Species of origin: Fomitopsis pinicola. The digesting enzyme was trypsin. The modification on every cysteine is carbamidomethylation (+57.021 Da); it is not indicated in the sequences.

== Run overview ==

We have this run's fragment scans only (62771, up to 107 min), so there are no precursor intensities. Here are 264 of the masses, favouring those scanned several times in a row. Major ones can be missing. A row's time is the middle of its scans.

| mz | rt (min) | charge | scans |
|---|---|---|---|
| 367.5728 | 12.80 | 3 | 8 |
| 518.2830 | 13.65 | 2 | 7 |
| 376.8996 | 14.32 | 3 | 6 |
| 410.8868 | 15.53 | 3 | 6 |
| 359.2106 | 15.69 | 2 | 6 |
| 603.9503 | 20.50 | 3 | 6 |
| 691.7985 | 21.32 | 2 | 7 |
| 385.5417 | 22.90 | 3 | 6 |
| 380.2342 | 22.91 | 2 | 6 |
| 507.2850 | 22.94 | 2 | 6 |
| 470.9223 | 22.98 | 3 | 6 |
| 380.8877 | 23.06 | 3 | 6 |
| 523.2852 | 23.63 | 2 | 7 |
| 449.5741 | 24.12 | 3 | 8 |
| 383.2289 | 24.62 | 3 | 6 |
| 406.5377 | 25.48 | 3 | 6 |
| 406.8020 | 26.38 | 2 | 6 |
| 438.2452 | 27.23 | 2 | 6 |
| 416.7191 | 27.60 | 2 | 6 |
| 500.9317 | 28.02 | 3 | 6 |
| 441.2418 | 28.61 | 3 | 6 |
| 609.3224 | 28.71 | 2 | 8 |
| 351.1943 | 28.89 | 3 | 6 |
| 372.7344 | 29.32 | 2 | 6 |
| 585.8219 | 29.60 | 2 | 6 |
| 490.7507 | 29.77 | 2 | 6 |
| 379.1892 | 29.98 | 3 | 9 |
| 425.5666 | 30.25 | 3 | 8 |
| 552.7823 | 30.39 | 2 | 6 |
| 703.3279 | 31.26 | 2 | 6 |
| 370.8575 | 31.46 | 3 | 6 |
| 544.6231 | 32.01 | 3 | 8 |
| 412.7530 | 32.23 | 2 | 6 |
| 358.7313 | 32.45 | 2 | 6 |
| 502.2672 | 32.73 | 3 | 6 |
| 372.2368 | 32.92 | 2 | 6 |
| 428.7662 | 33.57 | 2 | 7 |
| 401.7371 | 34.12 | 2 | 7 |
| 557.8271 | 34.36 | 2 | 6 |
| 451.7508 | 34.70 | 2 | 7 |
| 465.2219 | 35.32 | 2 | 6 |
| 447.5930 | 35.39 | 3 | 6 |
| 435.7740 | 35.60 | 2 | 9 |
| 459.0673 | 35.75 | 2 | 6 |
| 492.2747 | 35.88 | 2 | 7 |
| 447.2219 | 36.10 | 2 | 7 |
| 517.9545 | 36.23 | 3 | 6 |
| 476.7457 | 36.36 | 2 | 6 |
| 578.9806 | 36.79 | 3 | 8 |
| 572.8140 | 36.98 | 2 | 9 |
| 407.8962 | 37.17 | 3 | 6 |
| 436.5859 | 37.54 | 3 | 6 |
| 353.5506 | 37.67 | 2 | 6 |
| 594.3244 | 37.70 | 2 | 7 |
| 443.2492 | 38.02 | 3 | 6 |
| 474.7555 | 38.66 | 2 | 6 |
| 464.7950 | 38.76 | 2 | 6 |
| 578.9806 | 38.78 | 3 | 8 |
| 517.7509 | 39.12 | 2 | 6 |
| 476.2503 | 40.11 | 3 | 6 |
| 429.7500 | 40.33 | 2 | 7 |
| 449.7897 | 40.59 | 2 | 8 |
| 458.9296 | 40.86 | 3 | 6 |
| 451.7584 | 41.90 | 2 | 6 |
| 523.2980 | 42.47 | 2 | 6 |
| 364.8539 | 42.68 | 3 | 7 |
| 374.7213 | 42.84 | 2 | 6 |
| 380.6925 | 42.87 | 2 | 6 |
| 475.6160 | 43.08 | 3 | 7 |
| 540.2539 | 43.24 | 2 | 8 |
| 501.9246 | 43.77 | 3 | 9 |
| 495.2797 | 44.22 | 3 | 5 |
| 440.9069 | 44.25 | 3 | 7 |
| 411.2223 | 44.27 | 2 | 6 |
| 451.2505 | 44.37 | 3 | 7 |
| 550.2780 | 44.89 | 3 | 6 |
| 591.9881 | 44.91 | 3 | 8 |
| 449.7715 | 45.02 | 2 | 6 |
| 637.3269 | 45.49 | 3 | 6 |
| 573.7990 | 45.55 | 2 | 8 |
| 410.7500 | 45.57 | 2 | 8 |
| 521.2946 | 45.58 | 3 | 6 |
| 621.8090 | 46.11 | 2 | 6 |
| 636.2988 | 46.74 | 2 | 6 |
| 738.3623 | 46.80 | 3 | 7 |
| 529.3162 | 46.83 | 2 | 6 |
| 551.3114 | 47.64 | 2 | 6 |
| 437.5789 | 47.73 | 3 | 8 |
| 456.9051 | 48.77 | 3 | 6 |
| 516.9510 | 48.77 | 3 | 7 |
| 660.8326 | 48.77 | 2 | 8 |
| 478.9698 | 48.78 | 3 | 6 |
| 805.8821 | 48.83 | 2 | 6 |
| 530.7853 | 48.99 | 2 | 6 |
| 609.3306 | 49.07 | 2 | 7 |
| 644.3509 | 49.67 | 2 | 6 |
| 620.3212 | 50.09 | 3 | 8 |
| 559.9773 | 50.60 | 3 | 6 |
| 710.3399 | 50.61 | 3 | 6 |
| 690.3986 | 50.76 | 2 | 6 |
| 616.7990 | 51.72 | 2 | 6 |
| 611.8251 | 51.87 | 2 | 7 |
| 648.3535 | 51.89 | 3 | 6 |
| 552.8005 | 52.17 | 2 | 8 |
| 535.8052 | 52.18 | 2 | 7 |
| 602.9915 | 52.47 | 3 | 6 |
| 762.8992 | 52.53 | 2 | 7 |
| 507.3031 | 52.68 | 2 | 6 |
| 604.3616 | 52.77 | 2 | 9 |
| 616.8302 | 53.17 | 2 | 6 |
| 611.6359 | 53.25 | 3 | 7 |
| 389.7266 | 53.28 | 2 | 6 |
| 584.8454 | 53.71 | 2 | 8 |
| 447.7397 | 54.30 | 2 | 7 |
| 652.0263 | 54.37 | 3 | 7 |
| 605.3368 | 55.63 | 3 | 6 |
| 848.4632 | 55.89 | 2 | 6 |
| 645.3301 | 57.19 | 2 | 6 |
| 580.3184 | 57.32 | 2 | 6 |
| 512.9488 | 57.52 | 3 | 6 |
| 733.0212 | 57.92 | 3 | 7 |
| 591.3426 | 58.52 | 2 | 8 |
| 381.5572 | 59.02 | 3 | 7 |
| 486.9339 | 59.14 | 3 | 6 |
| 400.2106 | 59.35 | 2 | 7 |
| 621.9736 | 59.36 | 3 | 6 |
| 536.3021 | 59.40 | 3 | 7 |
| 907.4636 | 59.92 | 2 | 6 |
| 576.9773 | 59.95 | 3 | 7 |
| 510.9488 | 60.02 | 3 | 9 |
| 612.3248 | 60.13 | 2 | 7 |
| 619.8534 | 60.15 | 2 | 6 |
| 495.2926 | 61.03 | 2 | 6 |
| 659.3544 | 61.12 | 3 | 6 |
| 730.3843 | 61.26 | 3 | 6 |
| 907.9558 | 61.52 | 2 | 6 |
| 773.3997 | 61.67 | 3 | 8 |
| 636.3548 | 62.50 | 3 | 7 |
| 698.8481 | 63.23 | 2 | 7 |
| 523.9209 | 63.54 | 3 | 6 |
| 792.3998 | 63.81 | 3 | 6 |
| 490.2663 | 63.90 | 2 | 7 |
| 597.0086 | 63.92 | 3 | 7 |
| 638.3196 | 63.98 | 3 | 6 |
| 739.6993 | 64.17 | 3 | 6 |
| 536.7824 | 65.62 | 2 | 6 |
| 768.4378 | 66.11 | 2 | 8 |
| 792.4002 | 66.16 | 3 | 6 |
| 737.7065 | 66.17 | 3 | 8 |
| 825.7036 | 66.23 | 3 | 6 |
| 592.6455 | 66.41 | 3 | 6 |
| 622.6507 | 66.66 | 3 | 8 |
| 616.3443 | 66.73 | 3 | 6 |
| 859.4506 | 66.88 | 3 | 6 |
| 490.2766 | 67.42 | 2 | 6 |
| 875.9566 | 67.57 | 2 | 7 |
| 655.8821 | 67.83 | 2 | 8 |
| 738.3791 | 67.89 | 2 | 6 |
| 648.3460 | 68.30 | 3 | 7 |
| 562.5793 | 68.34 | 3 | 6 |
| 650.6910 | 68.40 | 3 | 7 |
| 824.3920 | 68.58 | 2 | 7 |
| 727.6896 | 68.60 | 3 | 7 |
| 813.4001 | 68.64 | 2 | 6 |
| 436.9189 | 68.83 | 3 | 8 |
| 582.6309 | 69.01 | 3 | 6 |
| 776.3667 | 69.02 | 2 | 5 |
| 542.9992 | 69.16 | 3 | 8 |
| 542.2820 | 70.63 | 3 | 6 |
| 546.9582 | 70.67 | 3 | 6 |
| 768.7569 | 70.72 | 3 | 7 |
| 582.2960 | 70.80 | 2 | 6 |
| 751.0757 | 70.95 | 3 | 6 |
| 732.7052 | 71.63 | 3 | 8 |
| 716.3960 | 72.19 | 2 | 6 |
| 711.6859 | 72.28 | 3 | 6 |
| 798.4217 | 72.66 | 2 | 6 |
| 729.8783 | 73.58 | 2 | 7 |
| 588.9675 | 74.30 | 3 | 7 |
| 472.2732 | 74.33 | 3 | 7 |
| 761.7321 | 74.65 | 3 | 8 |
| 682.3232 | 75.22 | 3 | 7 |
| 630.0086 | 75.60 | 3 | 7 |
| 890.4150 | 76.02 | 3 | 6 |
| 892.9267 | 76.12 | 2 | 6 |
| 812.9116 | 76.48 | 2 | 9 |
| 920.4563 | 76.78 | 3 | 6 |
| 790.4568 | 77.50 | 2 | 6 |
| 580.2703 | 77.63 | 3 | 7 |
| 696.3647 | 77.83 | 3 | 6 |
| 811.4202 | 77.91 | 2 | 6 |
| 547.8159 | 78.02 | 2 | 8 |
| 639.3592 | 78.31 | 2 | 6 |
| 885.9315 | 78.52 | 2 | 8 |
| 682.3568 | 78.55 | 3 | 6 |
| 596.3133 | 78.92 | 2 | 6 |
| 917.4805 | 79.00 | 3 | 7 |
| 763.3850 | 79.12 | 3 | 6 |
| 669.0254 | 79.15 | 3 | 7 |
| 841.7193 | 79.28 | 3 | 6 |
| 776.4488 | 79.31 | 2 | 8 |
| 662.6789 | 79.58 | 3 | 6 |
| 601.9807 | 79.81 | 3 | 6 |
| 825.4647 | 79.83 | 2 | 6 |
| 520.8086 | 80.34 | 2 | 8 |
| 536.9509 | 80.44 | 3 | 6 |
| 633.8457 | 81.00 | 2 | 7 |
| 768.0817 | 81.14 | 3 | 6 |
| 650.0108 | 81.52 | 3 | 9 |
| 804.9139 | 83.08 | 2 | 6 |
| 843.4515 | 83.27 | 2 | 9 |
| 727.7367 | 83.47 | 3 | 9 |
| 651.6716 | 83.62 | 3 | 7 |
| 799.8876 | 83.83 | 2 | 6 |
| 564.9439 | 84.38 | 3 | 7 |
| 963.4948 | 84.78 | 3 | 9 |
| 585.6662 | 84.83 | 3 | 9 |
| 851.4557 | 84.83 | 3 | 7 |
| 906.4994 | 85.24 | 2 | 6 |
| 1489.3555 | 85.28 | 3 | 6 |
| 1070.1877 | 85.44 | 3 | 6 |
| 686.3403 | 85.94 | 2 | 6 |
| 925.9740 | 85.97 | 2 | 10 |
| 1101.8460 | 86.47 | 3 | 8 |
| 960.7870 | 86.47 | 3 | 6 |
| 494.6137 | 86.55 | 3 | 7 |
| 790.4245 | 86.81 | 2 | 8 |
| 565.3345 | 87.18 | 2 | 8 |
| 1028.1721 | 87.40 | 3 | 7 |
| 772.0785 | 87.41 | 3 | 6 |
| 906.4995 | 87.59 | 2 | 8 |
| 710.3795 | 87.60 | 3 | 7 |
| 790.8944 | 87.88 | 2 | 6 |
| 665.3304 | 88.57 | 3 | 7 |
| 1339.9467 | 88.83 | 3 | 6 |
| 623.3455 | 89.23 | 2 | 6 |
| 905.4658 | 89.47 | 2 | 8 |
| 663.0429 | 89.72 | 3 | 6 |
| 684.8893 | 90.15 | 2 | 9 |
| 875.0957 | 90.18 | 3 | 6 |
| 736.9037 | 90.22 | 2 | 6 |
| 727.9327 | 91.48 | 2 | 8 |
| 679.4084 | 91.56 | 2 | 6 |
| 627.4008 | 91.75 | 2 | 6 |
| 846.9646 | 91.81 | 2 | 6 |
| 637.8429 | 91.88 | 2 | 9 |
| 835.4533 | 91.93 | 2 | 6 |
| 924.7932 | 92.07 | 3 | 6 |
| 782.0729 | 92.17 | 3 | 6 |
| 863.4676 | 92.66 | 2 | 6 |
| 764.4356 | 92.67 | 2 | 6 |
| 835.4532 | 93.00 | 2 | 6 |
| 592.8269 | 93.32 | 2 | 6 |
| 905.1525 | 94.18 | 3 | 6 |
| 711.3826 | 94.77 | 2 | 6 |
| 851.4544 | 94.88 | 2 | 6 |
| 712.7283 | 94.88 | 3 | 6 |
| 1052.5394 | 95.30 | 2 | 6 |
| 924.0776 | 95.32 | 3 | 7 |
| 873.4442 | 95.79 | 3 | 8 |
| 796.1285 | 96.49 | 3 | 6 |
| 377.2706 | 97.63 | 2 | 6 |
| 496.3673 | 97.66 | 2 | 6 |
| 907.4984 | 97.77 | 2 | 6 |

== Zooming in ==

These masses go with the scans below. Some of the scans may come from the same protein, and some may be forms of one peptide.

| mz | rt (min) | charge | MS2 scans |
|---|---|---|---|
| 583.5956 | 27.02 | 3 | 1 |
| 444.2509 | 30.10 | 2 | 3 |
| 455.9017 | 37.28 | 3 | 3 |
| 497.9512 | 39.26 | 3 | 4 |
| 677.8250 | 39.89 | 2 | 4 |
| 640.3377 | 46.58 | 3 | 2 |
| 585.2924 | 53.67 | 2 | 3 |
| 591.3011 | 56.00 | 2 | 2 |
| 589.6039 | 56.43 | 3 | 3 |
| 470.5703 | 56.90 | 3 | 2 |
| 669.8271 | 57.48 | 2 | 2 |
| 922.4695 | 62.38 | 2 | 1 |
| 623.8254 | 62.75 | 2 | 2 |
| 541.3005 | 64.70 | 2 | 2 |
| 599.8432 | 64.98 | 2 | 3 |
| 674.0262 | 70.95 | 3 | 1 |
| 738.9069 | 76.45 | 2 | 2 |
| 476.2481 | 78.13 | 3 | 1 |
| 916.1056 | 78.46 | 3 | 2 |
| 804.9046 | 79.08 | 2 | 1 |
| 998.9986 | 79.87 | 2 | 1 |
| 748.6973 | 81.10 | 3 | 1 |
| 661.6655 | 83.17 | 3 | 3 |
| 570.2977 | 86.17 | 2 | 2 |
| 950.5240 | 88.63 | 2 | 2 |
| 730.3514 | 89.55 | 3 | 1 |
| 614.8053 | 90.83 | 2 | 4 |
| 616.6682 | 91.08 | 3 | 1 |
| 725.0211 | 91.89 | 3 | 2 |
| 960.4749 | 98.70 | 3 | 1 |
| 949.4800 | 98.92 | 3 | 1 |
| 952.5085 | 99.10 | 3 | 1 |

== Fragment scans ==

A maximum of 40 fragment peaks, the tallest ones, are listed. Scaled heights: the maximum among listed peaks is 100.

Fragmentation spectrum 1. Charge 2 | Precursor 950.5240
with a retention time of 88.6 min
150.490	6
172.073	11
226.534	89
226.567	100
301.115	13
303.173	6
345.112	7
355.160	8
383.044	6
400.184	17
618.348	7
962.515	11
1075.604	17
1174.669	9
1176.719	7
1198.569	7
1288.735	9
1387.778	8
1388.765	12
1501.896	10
Labelled peaks: {"y6+": 618.348, "y10+": 962.515, "y11+": 1075.604, "y12+": 1174.669, "y14+": 1387.778, "b2+": 172.073, "b3+": 301.115, "b4+": 400.184}
Possible identities:
1. GNEVIVNVITGSVELSAAK	0.99

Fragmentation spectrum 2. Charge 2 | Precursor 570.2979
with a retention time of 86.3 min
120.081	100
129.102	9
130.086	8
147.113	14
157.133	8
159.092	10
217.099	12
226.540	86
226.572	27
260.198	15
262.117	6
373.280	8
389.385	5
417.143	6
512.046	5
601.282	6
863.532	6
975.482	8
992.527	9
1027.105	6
Labelled peaks: {"y1+": 147.113, "y2+": 260.198, "y3+": 373.280, "y8+": 992.527, "b2+": 262.117, "y1-H2O+": 129.102, "y1-NH3+": 130.086, "b4-NH3+": 417.143, "b8-H2O+": 975.482, "immonium F": 120.081, "immonium W": 159.092}
Possible identities:
1. FNDGFWLLK	0.99

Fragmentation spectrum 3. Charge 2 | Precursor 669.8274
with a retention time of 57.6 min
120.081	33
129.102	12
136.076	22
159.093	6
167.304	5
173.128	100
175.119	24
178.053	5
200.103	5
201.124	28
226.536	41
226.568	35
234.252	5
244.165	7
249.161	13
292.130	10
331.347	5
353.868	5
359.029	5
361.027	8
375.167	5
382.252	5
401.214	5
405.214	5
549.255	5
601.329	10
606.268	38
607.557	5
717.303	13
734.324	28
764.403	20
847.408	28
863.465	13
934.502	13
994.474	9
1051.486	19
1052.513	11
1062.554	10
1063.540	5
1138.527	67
Labelled peaks: {"y1+": 175.119, "y5+": 606.268, "y6+": 734.324, "y7+": 847.408, "y8+": 994.474, "y9+": 1051.486, "y10+": 1138.527, "b2+": 201.124, "y6-NH3+": 717.303, "a2+": 173.128, "internal-SGF": 292.130, "internal-SGFL": 405.214, "immonium F": 120.081}
Possible identities:
1. TVSGFLQGMQDR	0.99

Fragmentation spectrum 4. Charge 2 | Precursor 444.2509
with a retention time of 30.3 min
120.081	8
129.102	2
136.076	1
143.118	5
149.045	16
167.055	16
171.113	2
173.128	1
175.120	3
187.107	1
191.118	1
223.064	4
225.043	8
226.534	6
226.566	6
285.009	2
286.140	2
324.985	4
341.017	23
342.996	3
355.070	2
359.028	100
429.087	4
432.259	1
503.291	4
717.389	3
Labelled peaks: {"y1+": 175.120, "y4+": 432.259, "y5+": 503.291, "y7+": 717.389, "b2+": 171.113, "b3+": 286.140, "a2+": 143.118}
Possible identities:
1. GLDVAGTVR	0.90

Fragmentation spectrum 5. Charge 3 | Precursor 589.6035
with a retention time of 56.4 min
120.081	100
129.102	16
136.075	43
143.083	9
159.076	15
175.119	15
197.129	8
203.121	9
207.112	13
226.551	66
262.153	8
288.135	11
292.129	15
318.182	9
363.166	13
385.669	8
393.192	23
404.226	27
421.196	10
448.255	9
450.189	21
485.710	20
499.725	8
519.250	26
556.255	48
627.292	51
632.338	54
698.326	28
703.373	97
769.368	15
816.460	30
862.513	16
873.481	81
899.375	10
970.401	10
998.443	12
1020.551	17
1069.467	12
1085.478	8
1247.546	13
Labelled peaks: {"y1+": 175.119, "y2+": 262.153, "y3+": 393.192, "y4+": 556.255, "y5+": 627.292, "y6+": 698.326, "y7+": 769.368, "y11+": 1247.546, "b2+": 197.129, "b8+": 998.443, "b8++": 499.725, "b9+": 1069.467, "internal-PWH": 421.196, "immonium Y": 136.075}
Possible identities:
1. VPWHYGEEAAAYMSR	0.99
Probable co-eluting peptide: ASFGLALDTQR (2+), giving b2+ 159.076, b4+ 363.166, y3+ 404.226, y4+ 519.250, y5+ 632.338, y6+ 703.373, y7+ 816.460, y8+ 873.481, y9+ 1020.551

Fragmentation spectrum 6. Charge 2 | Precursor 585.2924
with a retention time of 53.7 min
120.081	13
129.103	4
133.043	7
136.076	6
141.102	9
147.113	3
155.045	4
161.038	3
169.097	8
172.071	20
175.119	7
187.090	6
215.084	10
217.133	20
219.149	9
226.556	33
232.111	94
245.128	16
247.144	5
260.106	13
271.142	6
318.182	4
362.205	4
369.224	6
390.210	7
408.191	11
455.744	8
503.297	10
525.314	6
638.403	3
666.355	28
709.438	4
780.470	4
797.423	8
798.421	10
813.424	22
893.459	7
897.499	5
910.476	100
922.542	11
Labelled peaks: {"y1+": 175.119, "y3+": 390.210, "y4+": 503.297, "y5+": 666.355, "y6+": 813.424, "y7+": 910.476, "y7++": 455.744, "b2+": 260.106, "y7-NH3+": 893.459, "a1+": 133.043, "a2+": 232.111, "internal-PF-CO": 217.133, "internal-PF": 245.128, "internal-PFY": 408.191, "immonium F": 120.081, "immonium Y": 136.076}
Possible identities:
1. CVPFYITNR	0.99
Probable co-eluting peptide: FVAAAAIGVPPR (2+), giving b2+ 247.144, b3+ 318.182, y3+ 369.224, y5+ 525.314, y6+ 638.403, y7+ 709.438, y8+ 780.470, y10+ 922.542

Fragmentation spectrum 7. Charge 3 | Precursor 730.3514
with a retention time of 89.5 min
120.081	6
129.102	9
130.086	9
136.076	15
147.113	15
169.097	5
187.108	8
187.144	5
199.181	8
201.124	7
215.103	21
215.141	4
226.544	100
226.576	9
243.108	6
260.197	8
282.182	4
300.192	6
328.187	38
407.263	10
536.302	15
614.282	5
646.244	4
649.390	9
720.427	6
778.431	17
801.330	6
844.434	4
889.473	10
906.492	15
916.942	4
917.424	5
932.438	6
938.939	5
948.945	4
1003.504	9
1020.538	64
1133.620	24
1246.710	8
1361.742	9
Labelled peaks: {"y1+": 147.113, "y2+": 260.197, "y6+": 720.427, "b8+": 932.438, "y1-H2O+": 129.102, "y1-NH3+": 130.086, "b7-H2O+": 801.330, "immonium F": 120.081, "immonium Y": 136.076}
Possible identities:
1. M[Oxidation]HNAYSVIYNEMVFDVLK	0.60
Probable co-eluting peptide: VDLLNQEIEFLK (2+), giving b2+ 215.103, b3+ 328.187, y3+ 407.263, y5+ 649.390, y6+ 778.431, y7+ 906.492, y8+ 1020.538, y9+ 1133.620, y10+ 1246.710

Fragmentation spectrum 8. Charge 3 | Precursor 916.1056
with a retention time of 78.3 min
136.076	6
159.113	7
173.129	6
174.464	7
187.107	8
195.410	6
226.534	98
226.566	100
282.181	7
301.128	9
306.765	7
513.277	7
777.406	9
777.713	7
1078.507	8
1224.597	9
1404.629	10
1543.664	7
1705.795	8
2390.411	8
Labelled peaks: {"y8+": 777.406, "y11+": 1078.507, "y13+": 1404.629, "b2+": 187.107, "b3-H2O+": 282.181, "a2+": 159.113, "immonium Y": 136.076}
Possible identities:
1. VSLTENWLVYHYYDADASGVQSTK	0.60

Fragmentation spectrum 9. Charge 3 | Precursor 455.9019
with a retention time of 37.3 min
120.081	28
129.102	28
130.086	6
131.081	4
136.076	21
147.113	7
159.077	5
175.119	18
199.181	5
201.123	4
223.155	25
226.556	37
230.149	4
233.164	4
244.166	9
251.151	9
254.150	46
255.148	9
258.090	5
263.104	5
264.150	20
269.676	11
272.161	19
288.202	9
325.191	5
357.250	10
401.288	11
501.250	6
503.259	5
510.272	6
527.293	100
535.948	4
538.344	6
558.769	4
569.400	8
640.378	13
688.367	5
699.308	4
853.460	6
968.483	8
Labelled peaks: {"y1+": 175.119, "y2+": 288.202, "y3+": 401.288, "y4+": 538.344, "y4++": 269.676, "y7+": 853.460, "y8+": 968.483, "b2+": 251.151, "b6+": 699.308, "y5-H2O++": 325.191, "a2+": 223.155, "immonium F": 120.081}
Possible identities:
1. HIFDADEHIIR	0.99

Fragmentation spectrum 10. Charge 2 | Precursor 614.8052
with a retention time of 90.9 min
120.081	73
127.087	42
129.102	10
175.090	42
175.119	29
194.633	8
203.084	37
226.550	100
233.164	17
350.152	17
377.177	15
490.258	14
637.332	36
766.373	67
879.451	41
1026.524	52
Labelled peaks: {"y1+": 175.119, "y3+": 377.177, "y4+": 490.258, "y5+": 637.332, "y6+": 766.373, "y7+": 879.451, "y8+": 1026.524, "b2+": 203.084, "b3+": 350.152, "a2+": 175.090, "immonium F": 120.081}
Possible identities:
1. AMFLEFLSDR	0.75
2. AMFIEFLSDR	0.25
Leucine and isoleucine cannot be told apart here.

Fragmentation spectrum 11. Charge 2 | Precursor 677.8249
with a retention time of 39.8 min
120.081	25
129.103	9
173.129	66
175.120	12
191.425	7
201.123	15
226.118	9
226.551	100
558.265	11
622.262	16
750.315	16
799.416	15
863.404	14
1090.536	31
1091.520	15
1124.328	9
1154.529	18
Compared with scan 3, the neutral mass is about 15.99 Da heavier. Shared peaks include that scan's b2+ and y1+. Moved by the same mass: that scan's y5+ to 622.262, y6+ to 750.315, y7+ to 863.404, y10+ to 1154.529.
Labelled peaks: {"y1+": 175.120, "y5+": 622.262, "y6+": 750.315, "y7+": 863.404, "y10+": 1154.529, "b2+": 201.123, "y5-CH4SO+": 558.265, "a2+": 173.129, "immonium F": 120.081}
Possible identities:
1. TVSGFLQGM[Oxidation]QDR	0.90

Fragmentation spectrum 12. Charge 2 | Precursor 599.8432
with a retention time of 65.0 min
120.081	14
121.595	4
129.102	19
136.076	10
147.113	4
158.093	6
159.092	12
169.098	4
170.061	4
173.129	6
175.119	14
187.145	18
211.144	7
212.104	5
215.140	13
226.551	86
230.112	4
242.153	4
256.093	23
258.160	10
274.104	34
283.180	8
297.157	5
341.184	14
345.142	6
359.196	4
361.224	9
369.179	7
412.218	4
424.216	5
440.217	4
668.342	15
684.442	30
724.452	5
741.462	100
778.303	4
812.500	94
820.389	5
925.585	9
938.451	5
Labelled peaks: {"y1+": 175.119, "y3+": 361.224, "y6+": 684.442, "y7+": 741.462, "y8+": 812.500, "y9+": 925.585, "b3+": 274.104, "y1-NH3+": 158.093, "b3-H2O+": 256.093, "b4-H2O+": 369.179, "b5-H2O+": 440.217, "internal-TL-CO": 187.145, "internal-PL": 211.144, "internal-TL": 215.140}
Possible identities:
1. GDTLAGPLLSVR	0.99

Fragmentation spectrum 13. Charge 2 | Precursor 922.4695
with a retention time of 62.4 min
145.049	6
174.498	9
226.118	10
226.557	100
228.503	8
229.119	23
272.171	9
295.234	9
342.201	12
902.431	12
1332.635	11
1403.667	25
Labelled peaks: {"y2+": 272.171, "y11+": 1332.635, "y12+": 1403.667, "b2+": 229.119, "b3+": 342.201}
Possible identities:
1. DILVANENNQVQSFPR	0.90

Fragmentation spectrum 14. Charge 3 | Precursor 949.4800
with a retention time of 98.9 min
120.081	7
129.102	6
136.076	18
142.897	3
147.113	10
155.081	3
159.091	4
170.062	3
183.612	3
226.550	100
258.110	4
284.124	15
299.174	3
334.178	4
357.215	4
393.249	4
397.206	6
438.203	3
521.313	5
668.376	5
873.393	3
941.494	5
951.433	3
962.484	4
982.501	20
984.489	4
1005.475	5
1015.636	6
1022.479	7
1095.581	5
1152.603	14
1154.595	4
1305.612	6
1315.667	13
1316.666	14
Labelled peaks: {"y1+": 147.113, "y3+": 393.249, "y5+": 521.313, "y6+": 668.376, "y9+": 982.501, "y10+": 1095.581, "y11+": 1152.603, "y12+": 1315.667, "b9+": 1022.479, "y1-H2O+": 129.102, "internal-PGE": 284.124, "internal-IYG": 334.178, "internal-PGEL": 397.206, "immonium F": 120.081, "immonium Y": 136.076, "y12+ isotope": 1316.666}
Possible identities:
1. YTNSELNLSPGELIYGLGEQFGAFVK	0.90

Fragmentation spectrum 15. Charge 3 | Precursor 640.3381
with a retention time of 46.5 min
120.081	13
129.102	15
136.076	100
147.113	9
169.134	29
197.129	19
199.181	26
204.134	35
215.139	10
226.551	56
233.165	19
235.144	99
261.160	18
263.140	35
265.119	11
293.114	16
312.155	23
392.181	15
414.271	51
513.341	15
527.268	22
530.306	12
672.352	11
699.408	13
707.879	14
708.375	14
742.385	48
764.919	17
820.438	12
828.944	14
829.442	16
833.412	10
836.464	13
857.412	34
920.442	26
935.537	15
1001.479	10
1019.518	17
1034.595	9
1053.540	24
Labelled peaks: {"y1+": 147.113, "y2+": 204.134, "y4+": 414.271, "y5+": 513.341, "y7+": 699.408, "y8+": 836.464, "y9+": 935.537, "y10+": 1034.595, "y13++": 672.352, "y14++": 707.879, "y16++": 828.944, "b2+": 263.140, "b3+": 392.181, "y1-H2O+": 129.102, "y16-NH3++": 820.438, "a2+": 235.144, "internal-VP-CO": 169.134, "internal-VP": 197.129, "internal-YE-CO": 265.119, "internal-YE": 293.114, "internal-DVP": 312.155, "immonium Y": 136.076, "y14++ isotope": 708.375, "y16++ isotope": 829.442}
Possible identities:
1. VYELADGHVVHADVPIGK	0.99
Probable co-eluting peptide: IIPVDPDAAAAAR (2+), giving y6+ 530.306, y8+ 742.385, y9+ 857.412, y11+ 1053.540

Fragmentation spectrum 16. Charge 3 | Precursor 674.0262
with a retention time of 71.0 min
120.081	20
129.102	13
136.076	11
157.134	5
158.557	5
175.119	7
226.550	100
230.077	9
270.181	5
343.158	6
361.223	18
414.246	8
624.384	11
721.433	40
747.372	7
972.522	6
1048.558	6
Labelled peaks: {"y1+": 175.119, "y4+": 414.246, "y6+": 624.384, "y7+": 721.433, "y7++": 361.223, "y10+": 1048.558, "b8+": 972.522, "b13++": 747.372, "immonium F": 120.081}
Possible identities:
1. PKPNFQLFPDDPPIPAAR	0.90

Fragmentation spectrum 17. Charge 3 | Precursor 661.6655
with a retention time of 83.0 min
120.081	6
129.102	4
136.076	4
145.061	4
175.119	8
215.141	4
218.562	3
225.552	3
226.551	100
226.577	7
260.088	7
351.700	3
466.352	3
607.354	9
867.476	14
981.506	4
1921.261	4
Labelled peaks: {"y1+": 175.119, "y5+": 607.354, "y7+": 867.476, "y8+": 981.506, "b2+": 145.061, "b3+": 260.088, "immonium F": 120.081, "immonium Y": 136.076}
Possible identities:
1. SGDLSAEITQNPYTIAFR	0.90

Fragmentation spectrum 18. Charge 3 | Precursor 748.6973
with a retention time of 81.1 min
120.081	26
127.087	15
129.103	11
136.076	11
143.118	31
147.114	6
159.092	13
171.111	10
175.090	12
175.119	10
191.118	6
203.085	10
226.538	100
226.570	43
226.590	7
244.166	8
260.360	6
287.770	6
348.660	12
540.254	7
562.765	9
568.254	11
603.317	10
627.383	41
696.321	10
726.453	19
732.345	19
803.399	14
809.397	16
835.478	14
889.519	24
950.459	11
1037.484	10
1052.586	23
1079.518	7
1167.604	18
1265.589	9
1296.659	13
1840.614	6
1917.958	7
Labelled peaks: {"y1+": 147.114, "y2+": 244.166, "y6+": 603.317, "y7+": 732.345, "y8+": 803.399, "y9+": 950.459, "y10+": 1079.518, "y10++": 540.254, "y11+": 1265.589, "y18++": 1037.484, "b2+": 171.111, "y1-H2O+": 129.103, "a2+": 143.118, "internal-PEGFH": 568.254, "immonium F": 120.081, "immonium W": 159.092}
Possible identities:
1. AVPEGFHQIWEFAESANSPK	0.90

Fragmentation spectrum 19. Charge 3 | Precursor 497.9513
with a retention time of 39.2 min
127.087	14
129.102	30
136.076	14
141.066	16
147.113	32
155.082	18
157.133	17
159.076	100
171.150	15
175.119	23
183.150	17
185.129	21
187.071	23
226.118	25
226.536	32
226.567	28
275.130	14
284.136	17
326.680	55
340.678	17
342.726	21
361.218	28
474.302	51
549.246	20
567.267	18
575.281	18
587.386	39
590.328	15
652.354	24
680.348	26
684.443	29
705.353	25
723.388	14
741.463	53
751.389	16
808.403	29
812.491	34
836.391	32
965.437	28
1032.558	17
Against scan 12, the neutral mass is about 293.16 Da heavier. Shared peaks include scan 12's y1+, y3+, y6+, y7+ and y8+. Shifted by that mass: scan 12's b3+ to 567.267 (b5+ here).
Labelled peaks: {"y1+": 175.119, "y3+": 361.218, "y4+": 474.302, "y5+": 587.386, "y6+": 684.443, "y6++": 342.726, "y7+": 741.463, "y8+": 812.491, "b5+": 567.267, "b5++": 284.136, "b6+": 680.348, "b6++": 340.678, "b7+": 751.389, "b8+": 808.403, "b5-H2O+": 549.246, "b5-H2O++": 275.130, "a6+": 652.354, "a7+": 723.388, "internal-GP-CO": 127.087, "internal-GP": 155.082, "internal-LA-CO": 157.133, "internal-LA": 185.129, "internal-AGP": 226.118}
Possible identities:
1. HRGDTLAGPLLSVR	0.99
Probable co-eluting peptide: GSVVALEMDATDRK (3+), giving y1+ 147.113, y5+ 590.328, y6+ 705.353, y7+ 836.391, y8+ 965.437

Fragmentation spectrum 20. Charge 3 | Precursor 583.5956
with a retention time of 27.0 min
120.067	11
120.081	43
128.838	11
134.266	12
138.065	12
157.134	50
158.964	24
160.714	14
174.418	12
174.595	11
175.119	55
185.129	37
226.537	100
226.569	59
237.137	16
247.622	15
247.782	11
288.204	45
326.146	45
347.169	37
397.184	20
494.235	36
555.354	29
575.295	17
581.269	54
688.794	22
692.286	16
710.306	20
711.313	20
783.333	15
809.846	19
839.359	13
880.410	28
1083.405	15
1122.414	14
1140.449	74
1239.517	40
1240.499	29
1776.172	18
Labelled peaks: {"y1+": 175.119, "y3+": 347.169, "y4+": 494.235, "y4++": 247.622, "y5+": 581.269, "y6+": 710.306, "y7+": 839.359, "y10+": 1140.449, "y11+": 1239.517, "y12++": 688.794, "b2+": 185.129, "y15-NH3++": 809.846, "a2+": 157.134, "internal-HV": 237.137, "internal-TSH": 326.146, "internal-ATSH": 397.184, "immonium F": 120.081}
Possible identities:
1. IATSHVGDEEESFGDR	0.99

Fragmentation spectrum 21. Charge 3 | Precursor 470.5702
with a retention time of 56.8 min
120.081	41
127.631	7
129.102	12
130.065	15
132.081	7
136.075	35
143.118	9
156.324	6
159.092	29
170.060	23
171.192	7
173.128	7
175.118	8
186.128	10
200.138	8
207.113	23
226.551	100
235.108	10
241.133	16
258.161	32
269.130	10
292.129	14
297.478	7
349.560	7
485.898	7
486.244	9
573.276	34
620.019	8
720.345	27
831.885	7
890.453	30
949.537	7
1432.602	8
Labelled peaks: {"y1+": 175.118, "y4+": 486.244, "y5+": 573.276, "y6+": 720.345, "y8+": 890.453, "a2+": 258.161, "internal-AY-CO": 207.113, "internal-AY": 235.108, "internal-AYG": 292.129, "immonium F": 120.081, "immonium Y": 136.075, "immonium W": 159.092}
Possible identities:
1. WVAYGLFSSHSR	0.90

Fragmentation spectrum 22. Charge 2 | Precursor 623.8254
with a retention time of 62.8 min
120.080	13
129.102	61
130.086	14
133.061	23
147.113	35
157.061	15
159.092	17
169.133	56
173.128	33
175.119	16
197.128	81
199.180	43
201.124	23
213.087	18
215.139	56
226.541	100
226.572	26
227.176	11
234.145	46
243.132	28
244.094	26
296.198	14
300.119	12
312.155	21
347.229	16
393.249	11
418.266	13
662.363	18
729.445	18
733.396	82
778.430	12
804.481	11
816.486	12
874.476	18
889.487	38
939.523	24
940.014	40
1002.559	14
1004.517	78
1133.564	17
Labelled peaks: {"y1+": 175.119, "y5+": 662.363, "y6+": 733.396, "y8+": 889.487, "y9+": 1004.517, "y10+": 1133.564, "b2+": 243.132, "a2+": 215.139, "immonium W": 159.092}
Possible identities:
1. LEDGVASWTLR	0.99

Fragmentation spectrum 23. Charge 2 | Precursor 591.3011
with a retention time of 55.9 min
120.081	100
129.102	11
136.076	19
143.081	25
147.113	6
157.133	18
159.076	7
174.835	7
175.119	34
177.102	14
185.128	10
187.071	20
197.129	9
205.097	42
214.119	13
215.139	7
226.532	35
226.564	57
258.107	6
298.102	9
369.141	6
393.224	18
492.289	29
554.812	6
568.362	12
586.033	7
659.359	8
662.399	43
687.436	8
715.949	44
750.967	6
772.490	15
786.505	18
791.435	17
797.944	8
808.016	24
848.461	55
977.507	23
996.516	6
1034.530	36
Labelled peaks: {"y1+": 175.119, "y3+": 393.224, "y4+": 492.289, "y6+": 662.399, "y7+": 791.435, "y8+": 848.461, "y9+": 977.507, "y10+": 1034.530, "b2+": 205.097, "a2+": 177.102, "internal-GE-CO": 159.076, "internal-GE": 187.071, "internal-GEA": 258.107, "immonium F": 120.081}
Possible identities:
1. FGEGEAVVFAR	0.99

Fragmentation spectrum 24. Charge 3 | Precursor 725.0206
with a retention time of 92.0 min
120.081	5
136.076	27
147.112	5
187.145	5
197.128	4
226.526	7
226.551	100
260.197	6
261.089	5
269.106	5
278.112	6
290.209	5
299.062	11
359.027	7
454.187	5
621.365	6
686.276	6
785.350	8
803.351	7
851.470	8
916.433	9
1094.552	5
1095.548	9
Labelled peaks: {"y1+": 147.112, "y2+": 260.197, "y5+": 621.365, "y7+": 851.470, "y9+": 1094.552, "b2+": 269.106, "b4+": 454.187, "b7+": 803.351, "b8+": 916.433, "b6-H2O+": 686.276, "immonium F": 120.081, "immonium Y": 136.076}
Possible identities:
1. MHNAYSVIYNEMVFDVLK	0.99

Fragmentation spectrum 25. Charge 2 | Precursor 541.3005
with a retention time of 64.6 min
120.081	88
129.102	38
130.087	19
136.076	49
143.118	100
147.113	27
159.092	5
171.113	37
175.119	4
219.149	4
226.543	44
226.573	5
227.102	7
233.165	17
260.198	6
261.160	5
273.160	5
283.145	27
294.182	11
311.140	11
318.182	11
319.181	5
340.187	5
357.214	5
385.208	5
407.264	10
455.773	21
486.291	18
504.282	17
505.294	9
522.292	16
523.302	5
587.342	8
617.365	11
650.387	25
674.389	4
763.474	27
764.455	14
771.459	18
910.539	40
Labelled peaks: {"y1+": 147.113, "y2+": 260.198, "y4+": 486.291, "y5+": 587.342, "y7+": 771.459, "b2+": 311.140, "y1-H2O+": 129.102, "y1-NH3+": 130.087, "a2+": 283.145, "internal-PEL": 340.187, "immonium F": 120.081, "immonium Y": 136.076}
Possible identities:
1. YFALTPELK	0.99

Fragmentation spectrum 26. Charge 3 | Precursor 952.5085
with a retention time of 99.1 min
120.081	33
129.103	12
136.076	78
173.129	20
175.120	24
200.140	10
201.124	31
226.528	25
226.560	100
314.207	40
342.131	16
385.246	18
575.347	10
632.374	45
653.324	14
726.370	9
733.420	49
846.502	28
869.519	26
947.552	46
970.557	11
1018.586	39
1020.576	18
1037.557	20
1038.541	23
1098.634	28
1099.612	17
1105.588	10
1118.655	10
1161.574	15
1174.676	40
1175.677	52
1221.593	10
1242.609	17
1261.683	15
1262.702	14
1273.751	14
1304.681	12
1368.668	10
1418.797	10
Labelled peaks: {"y1+": 175.120, "y7+": 869.519, "y8+": 970.557, "y10+": 1098.634, "y11+": 1261.683, "y17++": 1020.576, "b12+": 1221.593, "b13+": 1368.668, "a2+": 129.103, "immonium F": 120.081, "immonium Y": 136.076}
Possible identities:
1. VGISVSGESLEYFIIYGATPLEILER	0.90

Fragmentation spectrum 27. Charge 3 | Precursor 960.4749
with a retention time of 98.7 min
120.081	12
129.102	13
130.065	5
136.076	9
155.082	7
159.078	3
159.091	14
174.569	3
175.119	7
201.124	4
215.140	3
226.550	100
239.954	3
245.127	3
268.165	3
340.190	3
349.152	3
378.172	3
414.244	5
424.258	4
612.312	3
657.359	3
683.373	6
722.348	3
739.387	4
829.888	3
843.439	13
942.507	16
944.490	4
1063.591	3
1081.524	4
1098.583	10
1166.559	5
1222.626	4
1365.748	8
Labelled peaks: {"y1+": 175.119, "y4+": 414.244, "y8+": 843.439, "y9+": 942.507, "y11+": 1098.583, "y14+": 1365.748, "y14++": 683.373, "y6-NH3+": 612.312, "internal-PGL": 268.165, "internal-PGLGV": 424.258, "immonium W": 159.091}
Possible identities:
1. TDGTPWQWDLWQPGLGVVDVTNPAAR	0.60

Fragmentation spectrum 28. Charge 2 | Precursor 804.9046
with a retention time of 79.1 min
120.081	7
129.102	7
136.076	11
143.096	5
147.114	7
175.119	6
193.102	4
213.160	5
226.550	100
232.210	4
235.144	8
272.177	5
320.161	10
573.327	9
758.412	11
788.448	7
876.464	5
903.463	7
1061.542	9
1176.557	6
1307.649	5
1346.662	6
Labelled peaks: {"y1+": 175.119, "y7+": 788.448, "y8+": 903.463, "y10+": 1061.542, "y11+": 1176.557, "y13+": 1346.662, "b3+": 320.161, "a2+": 235.144, "immonium Y": 136.076}
Possible identities:
1. VYGLDSADGAVLWSR	0.99

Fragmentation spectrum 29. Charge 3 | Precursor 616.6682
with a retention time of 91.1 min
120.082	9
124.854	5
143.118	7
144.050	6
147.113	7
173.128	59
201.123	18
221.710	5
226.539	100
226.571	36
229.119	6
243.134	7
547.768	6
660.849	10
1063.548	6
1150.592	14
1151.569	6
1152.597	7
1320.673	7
Labelled peaks: {"y1+": 147.113, "y9+": 1063.548, "y10+": 1150.592, "y12+": 1320.673, "y12++": 660.849, "b2+": 201.123, "a2+": 173.128, "internal-LD": 229.119, "immonium F": 120.082}
Possible identities:
1. SILDVGLSEYGHFVALK	0.90

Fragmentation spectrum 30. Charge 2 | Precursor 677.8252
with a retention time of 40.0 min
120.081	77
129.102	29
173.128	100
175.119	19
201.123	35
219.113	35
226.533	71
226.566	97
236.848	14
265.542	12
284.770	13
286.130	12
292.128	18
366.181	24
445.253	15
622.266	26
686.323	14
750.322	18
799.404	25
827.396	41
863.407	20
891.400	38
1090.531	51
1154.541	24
The same precursor as scan 11 and at about the same time. Shared peaks include scan 11's b2+, y1+, y5+, y6+, y7+ and y10+.
Labelled peaks: {"y1+": 175.119, "y5+": 622.266, "y6+": 750.322, "y7+": 863.407, "y10+": 1154.541, "b2+": 201.123, "y6-CH4SO+": 686.323, "y7-CH4SO+": 799.404, "y10-CH4SO+": 1090.531, "a2+": 173.128, "internal-SGF": 292.128, "immonium F": 120.081}
Possible identities:
1. TVSGFLQGM[Oxidation]QDR	0.90

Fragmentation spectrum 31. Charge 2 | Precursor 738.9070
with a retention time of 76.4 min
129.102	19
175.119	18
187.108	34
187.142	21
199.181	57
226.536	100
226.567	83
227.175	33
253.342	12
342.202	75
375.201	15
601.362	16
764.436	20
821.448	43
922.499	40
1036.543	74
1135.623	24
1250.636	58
Labelled peaks: {"y1+": 175.119, "y3+": 375.201, "y5+": 601.362, "y6+": 764.436, "y7+": 821.448, "y8+": 922.499, "y9+": 1036.543, "y10+": 1135.623, "y11+": 1250.636, "b2+": 227.175, "b3+": 342.202, "a2+": 199.181}
Possible identities:
1. LLDVNTGYLLAER	0.99

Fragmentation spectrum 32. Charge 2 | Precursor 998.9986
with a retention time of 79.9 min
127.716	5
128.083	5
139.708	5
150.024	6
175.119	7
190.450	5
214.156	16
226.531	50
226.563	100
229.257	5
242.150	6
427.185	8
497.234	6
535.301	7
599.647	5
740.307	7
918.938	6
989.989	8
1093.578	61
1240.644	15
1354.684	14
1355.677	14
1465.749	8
Labelled peaks: {"y1+": 175.119, "y4+": 535.301, "y9+": 1093.578, "y10+": 1240.644, "y11+": 1354.684, "b2+": 242.150, "b4-NH3+": 427.185, "b5-H2O+": 497.234, "a2+": 214.156, "p-H2O++": 989.989, "y11+ isotope": 1355.677}
Possible identities:
1. QLSDAQNFPQYAVNFVR	0.90

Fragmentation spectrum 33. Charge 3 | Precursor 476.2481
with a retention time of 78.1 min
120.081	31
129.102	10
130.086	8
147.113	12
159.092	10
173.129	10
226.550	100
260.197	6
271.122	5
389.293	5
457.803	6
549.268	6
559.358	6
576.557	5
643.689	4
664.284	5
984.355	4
Compared with scan 2, this peptide measures about 287.14 Da heavier. Recurring here: that scan's y1+ and y2+. Moved by the same mass: that scan's b2+ to 549.268 (b4+ here).
Labelled peaks: {"y1+": 147.113, "y2+": 260.197, "y4+": 559.358, "b4+": 549.268, "b5+": 664.284, "y1-H2O+": 129.102, "y1-NH3+": 130.086, "b2-NH3+": 271.122, "immonium F": 120.081, "immonium W": 159.092}
Possible identities:
1. MRFNDGFWLLK	0.99

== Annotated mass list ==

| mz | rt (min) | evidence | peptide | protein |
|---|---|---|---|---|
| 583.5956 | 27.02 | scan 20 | IATSHVGDEEESFGDR | ER membrane protein complex subunit 1 (S8E5L5) |
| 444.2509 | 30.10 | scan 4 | GLDVAGTVR | alpha-D-xyloside xylohydrolase (S8G6T4) |
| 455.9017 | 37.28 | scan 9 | HIFDADEHIIR | ER membrane protein complex subunit 1 (S8E5L5) |
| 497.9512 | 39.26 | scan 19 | HRGDTLAGPLLSVR | alpha-D-xyloside xylohydrolase (S8G6T4) |
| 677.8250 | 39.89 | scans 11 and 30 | TVSGFLQGM[Oxidation]QDR | alpha-D-xyloside xylohydrolase (S8G6T4) |
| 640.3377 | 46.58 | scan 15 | VYELADGHVVHADVPIGK | alpha-D-xyloside xylohydrolase (S8G6T4) |
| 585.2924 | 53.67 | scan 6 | CVPFYITNR | alpha-D-xyloside xylohydrolase (S8G6T4) |
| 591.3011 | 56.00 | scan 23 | FGEGEAVVFAR | alpha-D-xyloside xylohydrolase (S8G6T4) |
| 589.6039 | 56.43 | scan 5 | VPWHYGEEAAAYMSR | alpha-D-xyloside xylohydrolase (S8G6T4) |
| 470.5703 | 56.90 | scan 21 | WVAYGLFSSHSR | alpha-D-xyloside xylohydrolase (S8G6T4) |
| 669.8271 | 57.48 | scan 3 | TVSGFLQGMQDR | alpha-D-xyloside xylohydrolase (S8G6T4) |
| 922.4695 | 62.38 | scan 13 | DILVANENNQVQSFPR | ER membrane protein complex subunit 1 (S8E5L5) |
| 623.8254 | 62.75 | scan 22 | LEDGVASWTLR | alpha-D-xyloside xylohydrolase (S8G6T4) |
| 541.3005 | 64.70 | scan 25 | YFALTPELK | ER membrane protein complex subunit 1 (S8E5L5) |
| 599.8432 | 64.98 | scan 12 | GDTLAGPLLSVR | alpha-D-xyloside xylohydrolase (S8G6T4) |
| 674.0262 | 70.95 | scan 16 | PKPNFQLFPDDPPIPAAR | alpha-D-xyloside xylohydrolase (S8G6T4) |
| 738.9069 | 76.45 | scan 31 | LLDVNTGYLLAER | ER membrane protein complex subunit 1 (S8E5L5) |
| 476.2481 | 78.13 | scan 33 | MRFNDGFWLLK | alpha-D-xyloside xylohydrolase (S8G6T4) |
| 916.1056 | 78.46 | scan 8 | VSLTENWLVYHYYDADASGVQSTK (uncertain) | ER membrane protein complex subunit 1 (S8E5L5), if the peptide is right |
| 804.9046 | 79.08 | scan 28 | VYGLDSADGAVLWSR | ER membrane protein complex subunit 1 (S8E5L5) |
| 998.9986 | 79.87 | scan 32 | QLSDAQNFPQYAVNFVR | ER membrane protein complex subunit 1 (S8E5L5) |
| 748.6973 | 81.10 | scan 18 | AVPEGFHQIWEFAESANSPK | ER membrane protein complex subunit 1 (S8E5L5) |
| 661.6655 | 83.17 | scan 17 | SGDLSAEITQNPYTIAFR | alpha-D-xyloside xylohydrolase (S8G6T4) |
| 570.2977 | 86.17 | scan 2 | FNDGFWLLK | alpha-D-xyloside xylohydrolase (S8G6T4) |
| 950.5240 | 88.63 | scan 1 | GNEVIVNVITGSVELSAAK | alpha-D-xyloside xylohydrolase (S8G6T4) |
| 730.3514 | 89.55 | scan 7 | M[Oxidation]HNAYSVIYNEMVFDVLK (uncertain) | alpha-D-xyloside xylohydrolase (S8G6T4), if the peptide is right |
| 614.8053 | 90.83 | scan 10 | AMFLEFLSDR (I or L uncertain) | alpha-D-xyloside xylohydrolase (S8G6T4) |
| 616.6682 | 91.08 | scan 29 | SILDVGLSEYGHFVALK | ER membrane protein complex subunit 1 (S8E5L5) |
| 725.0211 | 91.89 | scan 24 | MHNAYSVIYNEMVFDVLK | alpha-D-xyloside xylohydrolase (S8G6T4) |
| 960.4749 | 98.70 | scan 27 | TDGTPWQWDLWQPGLGVVDVTNPAAR (uncertain) | alpha-D-xyloside xylohydrolase (S8G6T4), if the peptide is right |
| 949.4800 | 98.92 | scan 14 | YTNSELNLSPGELIYGLGEQFGAFVK | alpha-D-xyloside xylohydrolase (S8G6T4) |
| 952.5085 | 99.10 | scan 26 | VGISVSGESLEYFIIYGATPLEILER | alpha-D-xyloside xylohydrolase (S8G6T4) |

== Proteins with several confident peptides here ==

- Scans 1, 2, 3, 4, 5, 6, 10, 11, 12, 14, 15, 16, 17, 19, 21, 22, 23, 24, 26, 30 and 33: 19 peptides of alpha-D-xyloside xylohydrolase (FOMPIDRAFT_41842, S8G6T4, Fomitopsis schrenkii). These scans cover residues 1-11, 43-56, 77-123, 158-183, 205-213, 237-262, 294-305, 447-464, 467-477, 536-547, 556-570, 599-608, 702-728 and 733-751 of its 774 residues. Scans 7 and 27 may belong here too.
- Scans 9, 13, 18, 20, 25, 28, 29, 31 and 32: 9 peptides of ER membrane protein complex subunit 1 (FOMPIDRAFT_1163474, S8E5L5, Fomitopsis schrenkii). These scans cover residues 80-90, 111-123, 263-271, 284-300, 310-329, 446-461, 465-481, 525-539 and 870-885 of its 1005 residues. Scan 8 may belong here too.